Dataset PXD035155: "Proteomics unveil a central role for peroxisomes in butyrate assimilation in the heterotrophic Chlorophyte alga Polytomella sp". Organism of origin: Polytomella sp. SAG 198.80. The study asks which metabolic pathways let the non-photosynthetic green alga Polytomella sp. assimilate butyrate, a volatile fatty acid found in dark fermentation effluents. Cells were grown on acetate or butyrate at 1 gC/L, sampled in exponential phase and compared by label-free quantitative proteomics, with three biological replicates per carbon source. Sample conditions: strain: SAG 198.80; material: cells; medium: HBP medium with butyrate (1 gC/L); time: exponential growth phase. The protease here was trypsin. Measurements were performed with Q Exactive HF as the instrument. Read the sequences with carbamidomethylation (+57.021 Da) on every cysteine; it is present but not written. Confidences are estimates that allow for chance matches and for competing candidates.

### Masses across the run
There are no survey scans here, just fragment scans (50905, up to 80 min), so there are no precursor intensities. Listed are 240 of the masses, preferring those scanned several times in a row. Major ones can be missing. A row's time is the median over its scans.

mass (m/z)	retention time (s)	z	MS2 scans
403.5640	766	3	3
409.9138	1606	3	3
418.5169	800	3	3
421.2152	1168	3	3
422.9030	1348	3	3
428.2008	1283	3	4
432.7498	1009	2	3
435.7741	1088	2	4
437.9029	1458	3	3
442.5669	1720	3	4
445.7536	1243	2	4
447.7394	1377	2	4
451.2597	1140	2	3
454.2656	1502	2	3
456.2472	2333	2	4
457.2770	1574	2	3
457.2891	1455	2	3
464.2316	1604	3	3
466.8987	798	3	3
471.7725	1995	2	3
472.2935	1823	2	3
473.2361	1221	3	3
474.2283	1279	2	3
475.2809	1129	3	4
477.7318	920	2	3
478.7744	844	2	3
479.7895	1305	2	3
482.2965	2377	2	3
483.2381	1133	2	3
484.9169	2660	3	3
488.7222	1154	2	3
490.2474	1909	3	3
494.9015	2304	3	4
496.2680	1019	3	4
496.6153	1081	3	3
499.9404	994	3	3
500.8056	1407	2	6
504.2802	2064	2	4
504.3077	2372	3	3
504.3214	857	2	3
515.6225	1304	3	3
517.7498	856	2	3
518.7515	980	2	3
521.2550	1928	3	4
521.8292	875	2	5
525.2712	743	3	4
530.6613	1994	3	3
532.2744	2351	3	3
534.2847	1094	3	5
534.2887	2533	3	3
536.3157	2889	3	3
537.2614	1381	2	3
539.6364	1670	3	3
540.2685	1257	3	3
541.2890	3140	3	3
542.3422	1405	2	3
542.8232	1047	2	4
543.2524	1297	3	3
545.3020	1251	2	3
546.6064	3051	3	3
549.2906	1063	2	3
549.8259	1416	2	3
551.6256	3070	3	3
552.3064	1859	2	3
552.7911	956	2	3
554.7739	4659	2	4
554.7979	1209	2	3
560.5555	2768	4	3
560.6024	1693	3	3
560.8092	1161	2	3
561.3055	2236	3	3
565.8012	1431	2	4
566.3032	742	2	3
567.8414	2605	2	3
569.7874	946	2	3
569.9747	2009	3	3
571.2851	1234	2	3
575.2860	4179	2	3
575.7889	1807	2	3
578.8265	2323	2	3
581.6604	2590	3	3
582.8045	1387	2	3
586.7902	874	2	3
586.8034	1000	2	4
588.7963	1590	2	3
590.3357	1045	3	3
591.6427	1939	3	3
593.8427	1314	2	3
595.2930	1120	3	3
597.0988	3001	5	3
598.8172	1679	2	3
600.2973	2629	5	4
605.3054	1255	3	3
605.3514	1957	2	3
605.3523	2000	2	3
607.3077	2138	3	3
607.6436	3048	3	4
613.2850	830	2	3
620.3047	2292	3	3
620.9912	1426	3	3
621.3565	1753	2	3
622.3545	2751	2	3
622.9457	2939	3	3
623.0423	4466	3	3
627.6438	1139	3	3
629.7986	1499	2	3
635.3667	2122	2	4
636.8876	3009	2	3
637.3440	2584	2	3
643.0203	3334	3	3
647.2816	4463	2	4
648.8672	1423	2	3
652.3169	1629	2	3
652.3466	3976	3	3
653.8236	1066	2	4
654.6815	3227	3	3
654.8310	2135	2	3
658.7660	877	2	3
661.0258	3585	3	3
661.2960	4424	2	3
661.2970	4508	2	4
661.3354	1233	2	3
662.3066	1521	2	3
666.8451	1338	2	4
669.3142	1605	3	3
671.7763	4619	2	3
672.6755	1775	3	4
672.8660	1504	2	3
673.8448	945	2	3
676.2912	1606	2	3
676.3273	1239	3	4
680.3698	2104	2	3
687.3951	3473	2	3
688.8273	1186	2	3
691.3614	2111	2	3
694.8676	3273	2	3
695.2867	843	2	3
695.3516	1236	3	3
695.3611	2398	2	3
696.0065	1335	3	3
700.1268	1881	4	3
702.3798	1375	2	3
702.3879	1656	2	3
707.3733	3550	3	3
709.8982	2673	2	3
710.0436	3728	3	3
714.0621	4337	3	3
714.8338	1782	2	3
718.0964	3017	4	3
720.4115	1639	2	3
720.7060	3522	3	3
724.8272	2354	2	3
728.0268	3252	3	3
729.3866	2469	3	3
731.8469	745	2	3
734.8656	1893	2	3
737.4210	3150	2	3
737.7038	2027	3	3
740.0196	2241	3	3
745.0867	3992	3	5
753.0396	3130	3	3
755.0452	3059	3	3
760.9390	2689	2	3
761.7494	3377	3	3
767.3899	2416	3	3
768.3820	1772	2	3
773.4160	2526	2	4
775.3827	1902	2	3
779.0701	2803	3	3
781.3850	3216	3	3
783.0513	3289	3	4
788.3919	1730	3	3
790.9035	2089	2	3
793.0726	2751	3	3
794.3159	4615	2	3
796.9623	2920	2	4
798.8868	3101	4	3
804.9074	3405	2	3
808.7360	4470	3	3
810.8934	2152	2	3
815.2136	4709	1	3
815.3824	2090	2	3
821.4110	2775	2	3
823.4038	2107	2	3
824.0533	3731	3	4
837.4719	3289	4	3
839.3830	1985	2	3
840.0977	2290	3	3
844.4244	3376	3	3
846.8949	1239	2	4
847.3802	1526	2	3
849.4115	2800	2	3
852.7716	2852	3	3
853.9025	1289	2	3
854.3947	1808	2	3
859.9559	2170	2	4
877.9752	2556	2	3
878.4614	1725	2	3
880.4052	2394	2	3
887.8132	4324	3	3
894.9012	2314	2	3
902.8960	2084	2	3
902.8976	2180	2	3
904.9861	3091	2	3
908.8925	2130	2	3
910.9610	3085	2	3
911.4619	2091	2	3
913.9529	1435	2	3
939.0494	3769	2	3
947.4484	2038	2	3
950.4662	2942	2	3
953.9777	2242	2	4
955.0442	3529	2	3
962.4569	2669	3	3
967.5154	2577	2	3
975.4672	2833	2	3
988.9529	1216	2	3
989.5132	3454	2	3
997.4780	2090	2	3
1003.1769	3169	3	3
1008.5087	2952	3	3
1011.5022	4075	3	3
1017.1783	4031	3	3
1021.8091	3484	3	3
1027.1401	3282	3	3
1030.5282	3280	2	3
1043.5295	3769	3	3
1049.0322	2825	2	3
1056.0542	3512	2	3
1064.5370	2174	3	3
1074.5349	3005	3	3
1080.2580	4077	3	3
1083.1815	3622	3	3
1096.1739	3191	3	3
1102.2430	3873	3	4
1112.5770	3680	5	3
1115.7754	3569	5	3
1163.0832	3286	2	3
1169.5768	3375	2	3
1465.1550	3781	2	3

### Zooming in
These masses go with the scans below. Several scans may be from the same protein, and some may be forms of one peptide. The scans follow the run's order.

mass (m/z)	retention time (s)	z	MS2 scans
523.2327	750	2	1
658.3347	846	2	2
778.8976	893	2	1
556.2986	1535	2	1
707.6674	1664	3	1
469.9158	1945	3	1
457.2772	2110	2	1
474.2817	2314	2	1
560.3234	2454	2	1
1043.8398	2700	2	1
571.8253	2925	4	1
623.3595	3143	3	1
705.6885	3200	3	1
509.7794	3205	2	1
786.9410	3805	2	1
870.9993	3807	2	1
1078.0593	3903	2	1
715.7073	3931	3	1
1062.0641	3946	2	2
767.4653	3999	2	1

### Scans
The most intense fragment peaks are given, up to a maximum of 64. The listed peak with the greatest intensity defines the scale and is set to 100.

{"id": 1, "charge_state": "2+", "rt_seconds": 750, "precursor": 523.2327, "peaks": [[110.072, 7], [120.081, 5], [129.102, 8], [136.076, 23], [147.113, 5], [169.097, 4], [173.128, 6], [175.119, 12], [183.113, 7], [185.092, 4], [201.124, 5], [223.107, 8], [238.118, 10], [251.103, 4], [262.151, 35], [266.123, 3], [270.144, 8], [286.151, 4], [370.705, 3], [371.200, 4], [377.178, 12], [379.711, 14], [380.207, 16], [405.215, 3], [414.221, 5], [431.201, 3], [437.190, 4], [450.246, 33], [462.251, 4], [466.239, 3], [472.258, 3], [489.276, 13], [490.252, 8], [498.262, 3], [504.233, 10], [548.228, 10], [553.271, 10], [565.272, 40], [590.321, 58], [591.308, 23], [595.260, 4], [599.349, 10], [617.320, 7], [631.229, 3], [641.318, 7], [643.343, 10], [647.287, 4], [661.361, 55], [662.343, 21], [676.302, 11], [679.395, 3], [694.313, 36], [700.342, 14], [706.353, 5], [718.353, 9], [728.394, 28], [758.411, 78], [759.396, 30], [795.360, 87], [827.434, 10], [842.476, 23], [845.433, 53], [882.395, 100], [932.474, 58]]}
What each peak is: 175.119: y_1, 450.246: y_3, 565.272: y_4, 694.313: y_5, 795.360: y_6, 882.395: y_7, 251.103: b_2, 286.151: y_2-NH3, 676.302: y_5-H2O, 223.107: a_2, 120.081: Imm-F, 136.076: Imm-Y
Top hit: YSTEDFQR, probability 99%
Source protein: Uncharacterized protein (PPAR00522_LOCUS7803, A0A7S0UTY2, Polytomella parva)
Likely also present: LSSPATLNSR/2 at m/z 523.29, with 201.124: b_2, 262.151: y_2, 489.276: y_4, 590.321: y_5, 661.361: y_6, 758.411: y_7, 932.474: y_9

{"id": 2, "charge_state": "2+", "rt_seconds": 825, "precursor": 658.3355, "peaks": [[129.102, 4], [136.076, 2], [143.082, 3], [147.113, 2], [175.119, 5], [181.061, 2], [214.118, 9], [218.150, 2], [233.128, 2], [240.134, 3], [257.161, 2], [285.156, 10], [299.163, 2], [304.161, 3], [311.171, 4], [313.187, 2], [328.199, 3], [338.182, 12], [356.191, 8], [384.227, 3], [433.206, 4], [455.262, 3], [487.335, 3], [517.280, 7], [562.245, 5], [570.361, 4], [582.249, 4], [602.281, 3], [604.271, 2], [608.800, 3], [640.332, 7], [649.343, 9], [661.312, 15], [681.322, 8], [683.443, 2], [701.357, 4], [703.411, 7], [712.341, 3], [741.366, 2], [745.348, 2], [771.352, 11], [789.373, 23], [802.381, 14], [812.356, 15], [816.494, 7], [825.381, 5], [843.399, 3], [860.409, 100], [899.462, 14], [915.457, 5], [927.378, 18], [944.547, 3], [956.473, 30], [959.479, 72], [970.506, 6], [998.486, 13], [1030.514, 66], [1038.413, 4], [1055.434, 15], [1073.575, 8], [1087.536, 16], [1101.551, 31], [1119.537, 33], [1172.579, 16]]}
What each peak is: 175.119: y_1, 304.161: y_2, 701.357: y_6, 899.462: y_8, 956.473: y_9, 1119.537: y_10, 608.800: y_11²⁺, 915.457: b_9, 136.076: Imm-Y
Top hit: VPYGPTVNSPER, probability 99%
Source protein: Peptidase M20 dimerisation domain-containing protein (PPAR00522_LOCUS1564, A0A7S0UNN2, Polytomella parva)

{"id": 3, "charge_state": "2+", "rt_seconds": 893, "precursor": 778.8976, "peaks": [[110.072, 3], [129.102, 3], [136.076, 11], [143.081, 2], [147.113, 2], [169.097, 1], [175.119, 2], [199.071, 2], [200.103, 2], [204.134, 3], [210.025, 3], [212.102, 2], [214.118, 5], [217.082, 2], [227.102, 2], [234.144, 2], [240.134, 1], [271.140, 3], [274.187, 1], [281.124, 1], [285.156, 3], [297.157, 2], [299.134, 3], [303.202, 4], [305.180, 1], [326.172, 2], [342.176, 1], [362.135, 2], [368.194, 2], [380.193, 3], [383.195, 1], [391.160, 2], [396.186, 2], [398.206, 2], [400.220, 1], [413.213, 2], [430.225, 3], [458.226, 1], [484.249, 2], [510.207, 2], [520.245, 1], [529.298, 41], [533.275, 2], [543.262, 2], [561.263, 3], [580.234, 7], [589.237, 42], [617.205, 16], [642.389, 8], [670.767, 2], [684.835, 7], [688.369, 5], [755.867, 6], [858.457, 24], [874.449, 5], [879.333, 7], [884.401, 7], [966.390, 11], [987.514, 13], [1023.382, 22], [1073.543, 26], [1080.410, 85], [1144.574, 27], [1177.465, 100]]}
What each peak is: 147.113: y_1, 204.134: y_2, 303.202: y_3, 529.298: y_5, 858.457: y_8, 1073.543: y_10, 1144.574: y_11, 143.081: b_2, 214.118: b_3, 285.156: b_4, 413.213: b_5, 484.249: b_6, 129.102: y_1-H2O, 396.186: b_5-NH3, 271.140: internal AAQ, 326.172: internal DLP, 342.176: internal AAAQ, 383.195: internal PEVG, 458.226: internal QTDL
Top hit: AAAAQASQTDLPEVGK, probability 99%
Source protein: S1 motif domain-containing protein (PPAR00522_LOCUS9000, A0A7S0UUT8, Polytomella parva)

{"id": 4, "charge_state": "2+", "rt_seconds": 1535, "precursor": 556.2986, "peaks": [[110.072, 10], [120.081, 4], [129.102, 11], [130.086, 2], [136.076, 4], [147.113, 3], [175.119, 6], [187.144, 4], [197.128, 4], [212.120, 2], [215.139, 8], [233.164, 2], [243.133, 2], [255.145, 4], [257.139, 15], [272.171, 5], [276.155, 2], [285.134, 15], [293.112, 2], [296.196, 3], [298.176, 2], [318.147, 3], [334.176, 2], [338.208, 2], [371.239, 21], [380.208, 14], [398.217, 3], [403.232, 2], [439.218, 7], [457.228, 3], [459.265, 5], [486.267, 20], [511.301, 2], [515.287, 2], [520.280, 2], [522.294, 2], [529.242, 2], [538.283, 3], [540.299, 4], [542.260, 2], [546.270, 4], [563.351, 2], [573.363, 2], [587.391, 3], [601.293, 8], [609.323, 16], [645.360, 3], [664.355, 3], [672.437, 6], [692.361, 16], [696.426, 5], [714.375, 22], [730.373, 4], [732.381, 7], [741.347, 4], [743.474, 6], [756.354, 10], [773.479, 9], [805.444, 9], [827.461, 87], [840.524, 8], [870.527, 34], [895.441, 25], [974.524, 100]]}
What each peak is: 175.119: y_1, 272.171: y_2, 371.239: y_3, 486.267: y_4, 601.293: y_5, 714.375: y_6, 827.461: y_7, 974.524: y_8, 285.134: b_2, 398.217: b_3, 511.301: b_4, 741.347: b_6, 255.145: y_2-NH3, 380.208: b_3-H2O, 257.139: a_2, 197.128: internal VP, 457.228: internal LIDD, 110.072: Imm-H, 120.081: Imm-F
Top hit: HFLIDDVPR, probability 99%
Source protein: Uncharacterized protein (PPAR00522_LOCUS7803, A0A7S0UTY2, Polytomella parva)

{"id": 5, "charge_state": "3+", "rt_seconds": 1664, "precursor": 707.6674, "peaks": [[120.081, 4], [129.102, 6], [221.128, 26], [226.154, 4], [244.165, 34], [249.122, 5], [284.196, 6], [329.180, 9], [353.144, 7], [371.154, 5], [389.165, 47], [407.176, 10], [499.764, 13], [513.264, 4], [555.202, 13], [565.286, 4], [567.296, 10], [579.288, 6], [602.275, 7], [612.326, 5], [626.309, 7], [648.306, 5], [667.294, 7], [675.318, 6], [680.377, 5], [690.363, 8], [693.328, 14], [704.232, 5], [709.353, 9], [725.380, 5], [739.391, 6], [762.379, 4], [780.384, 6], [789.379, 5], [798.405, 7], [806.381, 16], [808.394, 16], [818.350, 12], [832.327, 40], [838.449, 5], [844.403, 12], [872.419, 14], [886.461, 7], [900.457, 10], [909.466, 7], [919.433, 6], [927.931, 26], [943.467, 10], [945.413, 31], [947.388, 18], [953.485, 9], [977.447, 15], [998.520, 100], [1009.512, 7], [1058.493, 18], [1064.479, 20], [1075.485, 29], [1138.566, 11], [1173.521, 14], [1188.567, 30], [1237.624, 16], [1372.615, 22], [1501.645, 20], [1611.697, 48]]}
What each peak is: 244.165: y_2, 602.275: y_6, 818.350: y_8, 947.388: y_9, 1075.485: y_10, 1188.567: y_11, 808.394: y_15²⁺, 249.122: b_2, 129.102: y_1-H2O, 226.154: y_2-H2O, 927.931: y_17-H2O²⁺, 579.288: b_10-NH3²⁺, 221.128: a_2, 120.081: Imm-F
Top hit: TFQEAQDIIKESEGEGDPK, probability 90%
Source protein: Uncharacterized protein (PPAR00522_LOCUS7803, A0A7S0UTY2, Polytomella parva)

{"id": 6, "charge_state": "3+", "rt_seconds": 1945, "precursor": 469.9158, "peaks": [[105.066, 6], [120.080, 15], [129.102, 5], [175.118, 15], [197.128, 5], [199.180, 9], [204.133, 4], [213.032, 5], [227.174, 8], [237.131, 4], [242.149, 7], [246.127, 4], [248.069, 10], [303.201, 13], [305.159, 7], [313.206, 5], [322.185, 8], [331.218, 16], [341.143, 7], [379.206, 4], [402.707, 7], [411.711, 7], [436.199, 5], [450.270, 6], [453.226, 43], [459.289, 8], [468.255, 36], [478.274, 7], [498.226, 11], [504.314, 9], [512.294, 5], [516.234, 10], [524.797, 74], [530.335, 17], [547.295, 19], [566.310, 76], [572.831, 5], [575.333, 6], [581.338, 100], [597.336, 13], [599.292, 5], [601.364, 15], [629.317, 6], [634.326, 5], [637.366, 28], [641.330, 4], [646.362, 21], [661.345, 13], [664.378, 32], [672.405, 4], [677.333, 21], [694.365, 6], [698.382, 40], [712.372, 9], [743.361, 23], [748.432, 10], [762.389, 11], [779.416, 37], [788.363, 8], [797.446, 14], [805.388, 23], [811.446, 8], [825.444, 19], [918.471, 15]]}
What each peak is: 175.118: y_1, 322.185: y_2, 453.226: y_3, 566.310: y_4, 779.416: y_6, 516.234: b_5, 629.317: b_6, 743.361: b_7, 305.159: y_2-NH3, 436.199: y_3-NH3, 762.389: y_6-NH3, 341.143: b_3-NH3, 498.226: b_5-H2O, 120.080: Imm-F
Top hit: NKDGTINVLMFR, probability 99%
Source protein: Uncharacterized protein (PPAR00522_LOCUS7803, A0A7S0UTY2, Polytomella parva)

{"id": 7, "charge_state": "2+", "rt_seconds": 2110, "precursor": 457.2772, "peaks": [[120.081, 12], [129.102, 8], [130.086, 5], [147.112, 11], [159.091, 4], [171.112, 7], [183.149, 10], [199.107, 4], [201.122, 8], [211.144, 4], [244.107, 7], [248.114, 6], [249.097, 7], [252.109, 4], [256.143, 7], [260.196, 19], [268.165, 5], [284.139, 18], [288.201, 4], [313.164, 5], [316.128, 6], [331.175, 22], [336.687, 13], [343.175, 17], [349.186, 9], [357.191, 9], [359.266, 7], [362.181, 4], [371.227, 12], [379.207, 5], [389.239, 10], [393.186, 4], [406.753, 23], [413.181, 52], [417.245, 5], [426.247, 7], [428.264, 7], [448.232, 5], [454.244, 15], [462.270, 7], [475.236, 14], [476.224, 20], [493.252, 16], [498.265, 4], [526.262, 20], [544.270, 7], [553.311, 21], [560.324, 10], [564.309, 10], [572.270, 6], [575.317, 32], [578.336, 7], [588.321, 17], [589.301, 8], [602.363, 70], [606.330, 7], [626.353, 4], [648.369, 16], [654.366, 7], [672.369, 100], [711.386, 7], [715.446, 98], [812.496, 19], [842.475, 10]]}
What each peak is: 147.112: y_1, 260.196: y_2, 359.266: y_3, 602.363: y_5, 715.446: y_6, 812.496: y_7, 406.753: y_7²⁺, 199.107: b_2, 129.102: y_1-H2O, 130.086: y_1-NH3, 171.112: a_2, 268.165: internal PLG, 343.175: internal GWV, 357.191: internal LGW, 454.244: internal PLGW, 553.311: internal PLGWV, 159.091: Imm-W
Top hit: TPLGWVIK, probability 99%
Source protein: ABC transporter domain-containing protein (PPAR00522_LOCUS5800, A0A7S0UQV4, Polytomella parva)

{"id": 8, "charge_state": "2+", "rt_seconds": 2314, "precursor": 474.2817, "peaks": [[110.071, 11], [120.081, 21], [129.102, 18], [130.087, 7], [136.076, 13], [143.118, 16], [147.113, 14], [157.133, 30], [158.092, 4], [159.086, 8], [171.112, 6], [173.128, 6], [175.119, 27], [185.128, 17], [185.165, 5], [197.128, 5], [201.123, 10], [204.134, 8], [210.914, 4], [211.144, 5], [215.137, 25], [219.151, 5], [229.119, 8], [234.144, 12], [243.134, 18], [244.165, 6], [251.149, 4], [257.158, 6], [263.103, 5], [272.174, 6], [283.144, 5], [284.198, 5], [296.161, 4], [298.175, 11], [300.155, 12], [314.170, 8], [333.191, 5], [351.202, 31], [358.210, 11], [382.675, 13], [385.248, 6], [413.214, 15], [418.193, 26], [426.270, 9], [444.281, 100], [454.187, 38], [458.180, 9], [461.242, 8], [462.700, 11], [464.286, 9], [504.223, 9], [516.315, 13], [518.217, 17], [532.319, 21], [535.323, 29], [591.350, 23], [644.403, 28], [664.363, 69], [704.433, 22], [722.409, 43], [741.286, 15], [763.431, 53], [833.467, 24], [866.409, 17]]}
What each peak is: 147.113: y_1, 204.134: y_2, 351.202: y_3, 464.286: y_4, 535.323: y_5, 664.363: y_6, 763.431: y_7, 185.128: b_2, 284.198: b_3, 129.102: y_1-H2O, 130.087: y_1-NH3, 333.191: y_3-H2O, 157.133: a_2, 296.161: internal EAL-H2O, 300.155: internal VEA, 314.170: internal EAL, 461.242: internal EALF, 120.081: Imm-F
Top hit: ALVEALFGK, probability 99%
Source protein: TOG domain-containing protein (PPAR00522_LOCUS6187, A0A7S0UYS5, Polytomella parva)

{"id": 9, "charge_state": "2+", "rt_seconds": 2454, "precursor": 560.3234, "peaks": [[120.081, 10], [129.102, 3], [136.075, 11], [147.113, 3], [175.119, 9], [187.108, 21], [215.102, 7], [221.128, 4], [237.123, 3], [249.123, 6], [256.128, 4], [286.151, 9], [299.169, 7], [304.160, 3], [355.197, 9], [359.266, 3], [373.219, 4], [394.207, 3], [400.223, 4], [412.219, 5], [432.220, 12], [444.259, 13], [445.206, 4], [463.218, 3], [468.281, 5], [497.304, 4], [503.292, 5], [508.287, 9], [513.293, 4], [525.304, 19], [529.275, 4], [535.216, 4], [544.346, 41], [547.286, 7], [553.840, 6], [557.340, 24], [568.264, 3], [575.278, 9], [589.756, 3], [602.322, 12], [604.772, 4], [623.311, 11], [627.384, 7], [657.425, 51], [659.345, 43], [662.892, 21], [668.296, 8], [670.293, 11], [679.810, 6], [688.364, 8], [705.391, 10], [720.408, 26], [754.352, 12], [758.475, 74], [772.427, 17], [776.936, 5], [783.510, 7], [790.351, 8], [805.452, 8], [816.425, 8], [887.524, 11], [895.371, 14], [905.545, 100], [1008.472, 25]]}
What each peak is: 147.113: y_1, 359.266: y_3, 544.346: y_5, 657.425: y_6, 758.475: y_7, 905.545: y_8, 215.102: b_2, 463.218: b_4, 129.102: y_1-H2O, 445.206: b_4-H2O, 187.108: a_2, 221.128: internal FT-CO, 249.123: internal FT, 299.169: internal IGQ, 120.081: Imm-F
Top hit: DVFTIGQIVK, probability 99%
Source protein: S1 motif domain-containing protein (PPAR00522_LOCUS9000, A0A7S0UUT8, Polytomella parva)

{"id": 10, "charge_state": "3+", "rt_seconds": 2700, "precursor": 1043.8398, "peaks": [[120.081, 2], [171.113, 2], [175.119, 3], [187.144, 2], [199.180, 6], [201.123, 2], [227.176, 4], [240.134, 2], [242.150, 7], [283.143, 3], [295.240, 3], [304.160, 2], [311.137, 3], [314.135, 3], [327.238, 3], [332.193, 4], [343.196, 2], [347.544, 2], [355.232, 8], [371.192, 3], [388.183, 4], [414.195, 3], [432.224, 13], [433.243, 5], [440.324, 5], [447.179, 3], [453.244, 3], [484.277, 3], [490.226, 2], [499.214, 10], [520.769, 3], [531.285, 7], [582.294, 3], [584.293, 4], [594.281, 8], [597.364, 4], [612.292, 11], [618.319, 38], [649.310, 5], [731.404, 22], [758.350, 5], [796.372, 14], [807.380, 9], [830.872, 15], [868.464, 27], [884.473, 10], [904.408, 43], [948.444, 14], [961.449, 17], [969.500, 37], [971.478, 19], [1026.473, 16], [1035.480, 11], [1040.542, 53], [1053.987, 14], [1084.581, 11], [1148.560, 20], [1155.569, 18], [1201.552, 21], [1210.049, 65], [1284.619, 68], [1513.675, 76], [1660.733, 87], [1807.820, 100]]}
What each peak is: 175.119: y_1, 304.160: y_2, 432.224: y_3, 531.285: y_4, 618.319: y_5, 731.404: y_6, 868.464: y_7, 969.500: y_8, 1040.542: y_9, 520.769: y_9²⁺, 1155.569: y_10, 1284.619: y_11, 1513.675: y_13, 1660.733: y_14, 830.872: y_14²⁺, 1807.820: y_15, 904.408: y_15²⁺, 1210.049: y_21²⁺, 227.176: b_2, 355.232: b_4, 597.364: b_6, 1201.552: y_21-NH3²⁺, 199.180: a_2, 327.238: a_4, 171.113: internal GL, 201.123: internal LS, 242.150: internal QI, 314.135: internal PTD, 371.192: internal AGLE, 414.195: internal GLEN, 499.214: internal PTDGQ, 612.292: internal PTDGQI, 120.081: Imm-F
Top hit: LIAGLENPTDGQIFFNDEDATHLSVQER, probability 99%
Source protein: ABC transporter domain-containing protein (PPAR00522_LOCUS5800, A0A7S0UQV4, Polytomella parva)

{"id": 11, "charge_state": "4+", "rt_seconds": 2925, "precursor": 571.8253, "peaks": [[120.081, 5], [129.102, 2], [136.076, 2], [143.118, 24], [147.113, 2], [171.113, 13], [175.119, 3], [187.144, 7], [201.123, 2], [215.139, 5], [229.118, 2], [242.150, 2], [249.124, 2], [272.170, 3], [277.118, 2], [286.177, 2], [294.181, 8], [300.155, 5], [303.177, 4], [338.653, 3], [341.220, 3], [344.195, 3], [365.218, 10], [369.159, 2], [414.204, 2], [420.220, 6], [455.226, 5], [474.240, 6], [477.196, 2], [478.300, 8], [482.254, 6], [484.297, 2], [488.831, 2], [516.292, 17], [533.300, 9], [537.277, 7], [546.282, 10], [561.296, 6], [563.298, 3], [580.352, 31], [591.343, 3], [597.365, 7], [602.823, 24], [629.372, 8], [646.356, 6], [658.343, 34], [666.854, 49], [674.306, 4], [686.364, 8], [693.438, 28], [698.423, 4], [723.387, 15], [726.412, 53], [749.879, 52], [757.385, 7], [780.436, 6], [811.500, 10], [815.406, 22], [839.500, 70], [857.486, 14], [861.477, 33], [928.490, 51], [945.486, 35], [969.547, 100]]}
What each peak is: 175.119: y_1, 272.170: y_2, 591.343: y_4, 482.254: y_8²⁺, 546.282: y_9²⁺, 602.823: y_10²⁺, 666.854: y_11²⁺, 723.387: y_12²⁺, 563.298: y_14³⁺, 597.365: b_5, 726.412: b_6, 839.500: b_7, 945.486: y_8-H2O, 537.277: y_9-H2O²⁺, 658.343: y_11-NH3²⁺, 120.081: b_2-NH3²⁺, 580.352: b_5-NH3, 811.500: a_7, 143.118: internal GL-CO, 171.113: internal GL, 201.123: internal LS, 229.118: internal DL, 242.150: internal IQ, 136.076: Imm-Y
Top hit: VRDLLELIQLQGLSDRYPR, probability 99%
Source protein: ABC transporter domain-containing protein (PPAR00522_LOCUS5800, A0A7S0UQV4, Polytomella parva)

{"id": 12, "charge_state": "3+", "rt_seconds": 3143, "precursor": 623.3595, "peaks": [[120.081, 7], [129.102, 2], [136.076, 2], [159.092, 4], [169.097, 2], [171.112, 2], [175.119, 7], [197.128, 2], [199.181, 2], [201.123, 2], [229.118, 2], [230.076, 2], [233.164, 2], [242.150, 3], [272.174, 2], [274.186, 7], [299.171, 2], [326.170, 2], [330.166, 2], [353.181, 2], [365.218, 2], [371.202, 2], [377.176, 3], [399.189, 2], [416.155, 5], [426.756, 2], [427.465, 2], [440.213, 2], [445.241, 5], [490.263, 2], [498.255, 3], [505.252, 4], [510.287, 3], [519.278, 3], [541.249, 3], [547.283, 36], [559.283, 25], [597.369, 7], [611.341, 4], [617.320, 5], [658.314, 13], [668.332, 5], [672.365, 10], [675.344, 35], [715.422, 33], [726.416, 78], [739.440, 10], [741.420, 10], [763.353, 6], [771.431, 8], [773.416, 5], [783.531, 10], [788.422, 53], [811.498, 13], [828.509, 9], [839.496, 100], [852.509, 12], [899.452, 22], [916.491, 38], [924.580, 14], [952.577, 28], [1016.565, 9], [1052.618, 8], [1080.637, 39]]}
Against scan 11, this peptide measures about 416.22 Da lighter. Shared peaks include scan 11's b_5, b_6, b_7 and y_1.
What each peak is: 175.119: y_1, 377.176: y_3, 490.263: y_4, 547.283: y_5, 675.344: y_6, 788.422: y_7, 916.491: y_8, 371.202: b_3, 597.369: b_5, 726.416: b_6, 839.496: b_7, 952.577: b_8, 1080.637: b_9, 658.314: y_6-NH3, 899.452: y_8-NH3, 120.081: b_2-NH3²⁺, 811.498: a_7, 924.580: a_8, 171.112: internal GL, 201.123: internal LS, 229.118: internal DL, 242.150: internal IQ, 299.171: internal LQG
Top hit: VRDLLELIQLQGLSDR, probability 99%
Source protein: ABC transporter domain-containing protein (PPAR00522_LOCUS5800, A0A7S0UQV4, Polytomella parva)

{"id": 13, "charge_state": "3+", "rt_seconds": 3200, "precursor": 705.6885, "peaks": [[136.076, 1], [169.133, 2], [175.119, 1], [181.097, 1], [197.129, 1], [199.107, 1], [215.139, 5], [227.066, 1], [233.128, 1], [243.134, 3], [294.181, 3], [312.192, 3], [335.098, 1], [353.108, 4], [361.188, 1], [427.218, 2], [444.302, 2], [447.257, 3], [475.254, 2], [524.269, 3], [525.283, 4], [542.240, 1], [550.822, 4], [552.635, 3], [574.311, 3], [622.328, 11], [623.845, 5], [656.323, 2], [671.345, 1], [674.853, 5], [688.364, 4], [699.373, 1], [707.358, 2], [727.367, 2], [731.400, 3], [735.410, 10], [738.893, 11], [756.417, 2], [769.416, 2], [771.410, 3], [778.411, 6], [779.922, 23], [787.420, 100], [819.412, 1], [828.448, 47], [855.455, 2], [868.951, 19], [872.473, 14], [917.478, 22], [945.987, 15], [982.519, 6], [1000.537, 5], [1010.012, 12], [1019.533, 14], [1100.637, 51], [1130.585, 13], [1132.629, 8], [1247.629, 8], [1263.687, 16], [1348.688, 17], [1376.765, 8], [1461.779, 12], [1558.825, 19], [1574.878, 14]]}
What each peak is: 175.119: y_1, 622.328: y_5, 735.410: y_6, 872.473: y_7, 1019.533: y_8, 1132.629: y_9, 1247.629: y_10, 1348.688: y_11, 674.853: y_11²⁺, 1461.779: y_12, 731.400: y_12²⁺, 1558.825: y_13, 779.922: y_13²⁺, 828.448: y_14²⁺, 855.455: y_7-NH3, 771.410: y_13-NH3²⁺, 227.066: b_2-H2O, 294.181: internal PLT-H2O, 312.192: internal PLT, 427.218: internal PLTD, 524.269: internal PPLTD, 136.076: Imm-Y
Top hit: EDGSAPPLTDLFHIGQYVR, probability 99%
Source protein: S1 motif domain-containing protein (PPAR00522_LOCUS9000, A0A7S0UUT8, Polytomella parva)

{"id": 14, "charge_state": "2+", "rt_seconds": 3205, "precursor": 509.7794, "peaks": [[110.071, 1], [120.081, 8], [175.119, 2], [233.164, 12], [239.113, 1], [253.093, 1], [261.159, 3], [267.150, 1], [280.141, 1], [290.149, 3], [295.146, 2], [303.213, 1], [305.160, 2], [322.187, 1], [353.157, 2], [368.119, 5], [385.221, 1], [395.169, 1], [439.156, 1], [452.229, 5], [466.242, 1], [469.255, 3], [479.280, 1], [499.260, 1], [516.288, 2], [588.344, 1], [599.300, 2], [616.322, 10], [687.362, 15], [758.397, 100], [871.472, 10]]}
What each peak is: 175.119: y_1, 322.187: y_2, 469.255: y_3, 616.322: y_4, 687.362: y_5, 758.397: y_6, 261.159: b_2, 305.160: y_2-NH3, 452.229: y_3-NH3, 599.300: y_4-NH3, 385.221: b_4-H2O, 233.164: a_2, 267.150: internal FF-CO, 290.149: internal AAF, 295.146: internal FF, 120.081: Imm-F
Top hit: FIAAFFFR, probability 99%
Source protein: Uncharacterized protein (PPAR00522_LOCUS7803, A0A7S0UTY2, Polytomella parva)

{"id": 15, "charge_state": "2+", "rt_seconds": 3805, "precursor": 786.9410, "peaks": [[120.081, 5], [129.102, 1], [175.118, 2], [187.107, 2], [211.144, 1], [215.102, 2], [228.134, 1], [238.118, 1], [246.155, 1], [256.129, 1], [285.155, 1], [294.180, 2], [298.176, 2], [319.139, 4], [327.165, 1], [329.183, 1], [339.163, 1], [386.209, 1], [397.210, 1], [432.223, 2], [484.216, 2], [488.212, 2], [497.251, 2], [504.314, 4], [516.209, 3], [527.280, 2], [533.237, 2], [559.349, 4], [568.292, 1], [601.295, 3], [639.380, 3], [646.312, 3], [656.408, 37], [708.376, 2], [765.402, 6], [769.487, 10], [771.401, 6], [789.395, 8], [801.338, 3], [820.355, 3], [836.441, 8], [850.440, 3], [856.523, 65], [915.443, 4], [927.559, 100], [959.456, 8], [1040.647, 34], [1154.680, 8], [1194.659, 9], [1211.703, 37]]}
What each peak is: 175.118: y_1, 246.155: y_2, 559.349: y_5, 656.408: y_6, 769.487: y_7, 856.523: y_8, 927.559: y_9, 1040.647: y_10, 1154.680: y_11, 1211.703: y_12, 215.102: b_2, 533.237: b_5, 646.312: b_6, 639.380: y_6-NH3, 516.209: b_5-NH3, 187.107: a_2, 211.144: internal LP, 228.134: internal NL, 285.155: internal GNL, 298.176: internal SLP, 319.139: internal FGN, 432.223: internal FGNL, 120.081: Imm-F
Top hit: DVFGNLASLPSLLAR, probability 99%
Source protein: Uncharacterized protein (PPAR00522_LOCUS9282, A0A7S0UYZ8, Polytomella parva)

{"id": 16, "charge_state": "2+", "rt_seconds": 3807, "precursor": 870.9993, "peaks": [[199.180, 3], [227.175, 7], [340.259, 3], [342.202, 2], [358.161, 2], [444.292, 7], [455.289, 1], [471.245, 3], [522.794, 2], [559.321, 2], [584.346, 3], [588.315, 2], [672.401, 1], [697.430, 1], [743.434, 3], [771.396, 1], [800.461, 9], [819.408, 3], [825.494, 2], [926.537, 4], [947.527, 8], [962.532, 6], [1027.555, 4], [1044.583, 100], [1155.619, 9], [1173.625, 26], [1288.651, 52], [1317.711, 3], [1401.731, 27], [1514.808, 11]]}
What each peak is: 444.292: y_4, 559.321: y_5, 672.401: y_6, 743.434: y_7, 800.461: y_8, 947.527: y_9, 1044.583: y_10, 522.794: y_10²⁺, 1173.625: y_11, 1288.651: y_12, 1401.731: y_13, 1514.808: y_14, 227.175: b_2, 340.259: b_3, 1027.555: y_10-NH3, 1155.619: y_11-H2O, 199.180: a_2, 342.202: internal LLD, 358.161: internal LDE, 455.289: internal LLLD, 471.245: internal LLDE
Top hit: LLLLDEPFGALDAVVR, probability 99%
Source protein: ABC transporter domain-containing protein (PPAR00522_LOCUS5800, A0A7S0UQV4, Polytomella parva)

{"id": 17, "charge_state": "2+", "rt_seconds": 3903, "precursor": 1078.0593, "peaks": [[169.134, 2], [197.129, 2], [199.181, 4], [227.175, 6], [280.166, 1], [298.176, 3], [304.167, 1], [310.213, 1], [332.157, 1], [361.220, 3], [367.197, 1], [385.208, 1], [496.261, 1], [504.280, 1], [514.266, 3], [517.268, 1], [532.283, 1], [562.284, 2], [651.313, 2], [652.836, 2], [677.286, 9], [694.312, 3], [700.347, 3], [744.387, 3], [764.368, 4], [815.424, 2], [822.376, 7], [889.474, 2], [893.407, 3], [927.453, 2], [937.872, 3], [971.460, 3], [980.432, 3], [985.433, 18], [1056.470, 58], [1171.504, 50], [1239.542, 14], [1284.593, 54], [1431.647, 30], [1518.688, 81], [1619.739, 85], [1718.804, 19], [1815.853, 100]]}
What each peak is: 361.220: y_3, 694.312: y_5, 822.376: y_6, 985.433: y_7, 1056.470: y_8, 1171.504: y_9, 1284.593: y_10, 1431.647: y_11, 1518.688: y_12, 1619.739: y_13, 1718.804: y_14, 1815.853: y_15, 227.175: b_2, 677.286: y_5-NH3, 199.181: a_2, 169.134: internal PV-CO, 197.129: internal PV, 280.166: internal PVT-H2O, 298.176: internal PVT, 310.213: internal LPV, 385.208: internal PVTS
Top hit: LLLPVTSFLDAYQW[Dioxidation]DVSR, probability 85%
Source protein: Uncharacterized protein (PPAR00522_LOCUS7803, A0A7S0UTY2, Polytomella parva)

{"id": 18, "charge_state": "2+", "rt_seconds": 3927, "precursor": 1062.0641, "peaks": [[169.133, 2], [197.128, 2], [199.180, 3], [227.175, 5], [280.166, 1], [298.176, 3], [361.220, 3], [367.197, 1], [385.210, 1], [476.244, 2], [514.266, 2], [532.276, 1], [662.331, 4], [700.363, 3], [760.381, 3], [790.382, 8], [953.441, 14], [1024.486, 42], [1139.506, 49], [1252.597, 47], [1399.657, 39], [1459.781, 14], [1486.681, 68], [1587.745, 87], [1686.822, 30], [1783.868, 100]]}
Compared with scan 17, the neutral mass is about 31.99 Da lighter. The peaks in common include that scan's b_2 and y_3. Shifted by that mass: that scan's y_5 to 662.331, y_6 to 790.382, y_7 to 953.441, y_8 to 1024.486, y_9 to 1139.506.
What each peak is: 361.220: y_3, 476.244: y_4, 662.331: y_5, 790.382: y_6, 953.441: y_7, 1024.486: y_8, 1139.506: y_9, 1252.597: y_10, 1399.657: y_11, 1486.681: y_12, 1587.745: y_13, 1686.822: y_14, 1783.868: y_15, 227.175: b_2, 199.180: a_2, 169.133: internal PV-CO, 197.128: internal PV, 280.166: internal PVT-H2O, 298.176: internal PVT, 385.210: internal PVTS, 532.276: internal PVTSF
Top hit: LLLPVTSFLDAYQWDVSR, probability 99%
Source protein: Uncharacterized protein (PPAR00522_LOCUS7803, A0A7S0UTY2, Polytomella parva)

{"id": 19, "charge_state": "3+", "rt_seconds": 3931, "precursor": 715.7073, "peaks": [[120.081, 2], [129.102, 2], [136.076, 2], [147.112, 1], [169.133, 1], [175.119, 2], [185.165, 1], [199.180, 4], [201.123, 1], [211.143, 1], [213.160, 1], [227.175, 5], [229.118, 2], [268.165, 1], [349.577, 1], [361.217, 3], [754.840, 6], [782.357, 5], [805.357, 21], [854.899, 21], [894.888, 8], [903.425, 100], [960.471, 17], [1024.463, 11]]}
What each peak is: 175.119: y_1, 361.217: y_3, 754.840: y_12²⁺, 805.357: y_13²⁺, 854.899: y_14²⁺, 903.425: y_15²⁺, 227.175: b_2, 199.180: a_2, 201.123: internal VT, 211.143: internal LP, 120.081: Imm-F, 136.076: Imm-Y
Top hit: LLLPVTSFLDAYQWDVSR + a sodium ion in place of a proton (+21.982 Da) (site open), probability 40%
Source protein: Uncharacterized protein (PPAR00522_LOCUS7803, A0A7S0UTY2, Polytomella parva), if the peptide is right

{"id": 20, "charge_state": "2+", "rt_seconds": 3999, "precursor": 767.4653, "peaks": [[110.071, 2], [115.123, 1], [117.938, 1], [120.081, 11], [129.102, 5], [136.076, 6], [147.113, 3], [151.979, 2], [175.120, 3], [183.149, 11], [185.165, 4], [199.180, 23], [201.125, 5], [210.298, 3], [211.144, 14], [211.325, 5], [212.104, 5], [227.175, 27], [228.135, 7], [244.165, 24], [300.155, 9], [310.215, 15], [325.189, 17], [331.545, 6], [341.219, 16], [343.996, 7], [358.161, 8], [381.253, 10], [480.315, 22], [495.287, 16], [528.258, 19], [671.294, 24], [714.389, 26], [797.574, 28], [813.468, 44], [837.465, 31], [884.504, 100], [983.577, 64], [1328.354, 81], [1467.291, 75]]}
What each peak is: 147.113: y_1, 244.165: y_2, 813.468: y_7, 884.504: y_8, 983.577: y_9, 227.175: b_2, 341.219: b_3, 129.102: y_1-H2O, 199.180: a_2, 183.149: internal PI-CO, 211.144: internal PI, 212.104: internal NP, 228.135: internal LN, 325.189: internal LNP, 358.161: internal LDE, 480.315: internal PIVAV
Top hit: ILNPIVAVLDEIPK, probability 99%
Source protein: Non-canonical E2 ubiquitin-conjugating enzyme C-terminal domain-containing protein (PPAR00522_LOCUS3678, A0A7S0YFD4, Polytomella parva)

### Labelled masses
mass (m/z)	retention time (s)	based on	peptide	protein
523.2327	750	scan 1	YSTEDFQR	Uncharacterized protein (A0A7S0UTY2)
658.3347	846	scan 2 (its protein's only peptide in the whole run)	VPYGPTVNSPER	Peptidase M20 dimerisation domain-containing protein (A0A7S0UNN2) (rests on one peptide)
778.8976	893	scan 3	AAAAQASQTDLPEVGK	S1 motif domain-containing protein (A0A7S0UUT8)
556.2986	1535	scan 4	HFLIDDVPR	Uncharacterized protein (A0A7S0UTY2)
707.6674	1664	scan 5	TFQEAQDIIKESEGEGDPK	Uncharacterized protein (A0A7S0UTY2)
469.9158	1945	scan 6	NKDGTINVLMFR	Uncharacterized protein (A0A7S0UTY2)
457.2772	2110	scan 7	TPLGWVIK	ABC transporter domain-containing protein (A0A7S0UQV4)
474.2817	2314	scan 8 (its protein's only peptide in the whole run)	ALVEALFGK	TOG domain-containing protein (A0A7S0UYS5) (rests on one peptide)
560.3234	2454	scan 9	DVFTIGQIVK	S1 motif domain-containing protein (A0A7S0UUT8)
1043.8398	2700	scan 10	LIAGLENPTDGQIFFNDEDATHLSVQER	ABC transporter domain-containing protein (A0A7S0UQV4)
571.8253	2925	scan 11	VRDLLELIQLQGLSDRYPR	ABC transporter domain-containing protein (A0A7S0UQV4)
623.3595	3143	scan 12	VRDLLELIQLQGLSDR	ABC transporter domain-containing protein (A0A7S0UQV4)
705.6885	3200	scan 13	EDGSAPPLTDLFHIGQYVR	S1 motif domain-containing protein (A0A7S0UUT8)
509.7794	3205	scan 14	FIAAFFFR	Uncharacterized protein (A0A7S0UTY2)
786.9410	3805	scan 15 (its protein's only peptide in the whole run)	DVFGNLASLPSLLAR	Uncharacterized protein (A0A7S0UYZ8) (rests on one peptide)
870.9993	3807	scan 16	LLLLDEPFGALDAVVR	ABC transporter domain-containing protein (A0A7S0UQV4)
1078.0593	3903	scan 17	LLLPVTSFLDAYQW[Dioxidation]DVSR	Uncharacterized protein (A0A7S0UTY2)
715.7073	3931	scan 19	LLLPVTSFLDAYQWDVSR with a sodium ion in place of a proton (+21.982 Da); the site is not settled (only a guess)	Uncharacterized protein (A0A7S0UTY2), if the peptide is right
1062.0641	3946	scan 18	LLLPVTSFLDAYQWDVSR	Uncharacterized protein (A0A7S0UTY2)
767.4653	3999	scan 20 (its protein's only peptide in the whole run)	ILNPIVAVLDEIPK	Non-canonical E2 ubiquitin-conjugating enzyme C-terminal domain-containing protein (A0A7S0YFD4) (rests on one peptide)

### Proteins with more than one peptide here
- Scans 1, 4, 5, 6, 14, 17 and 18: 6 peptides of Uncharacterized protein (PPAR00522_LOCUS7803, A0A7S0UTY2, Polytomella parva). These scans cover residues 45-52, 73-90, 200-226, 263-274 and 320-328 of its 555 residues. Scan 19 may belong here too.
- Scans 3, 9 and 13: 3 peptides of S1 motif domain-containing protein (PPAR00522_LOCUS9000, A0A7S0UUT8, Polytomella parva). These scans cover residues 142-160, 685-694 and 729-744 of its 1047 residues.
- Scans 7, 10, 11, 12 and 16: 5 peptides of ABC transporter domain-containing protein (PPAR00522_LOCUS5800, A0A7S0UQV4, Polytomella parva). These scans cover residues 139-166, 207-225, 247-262 and 382-389 of its 506 residues.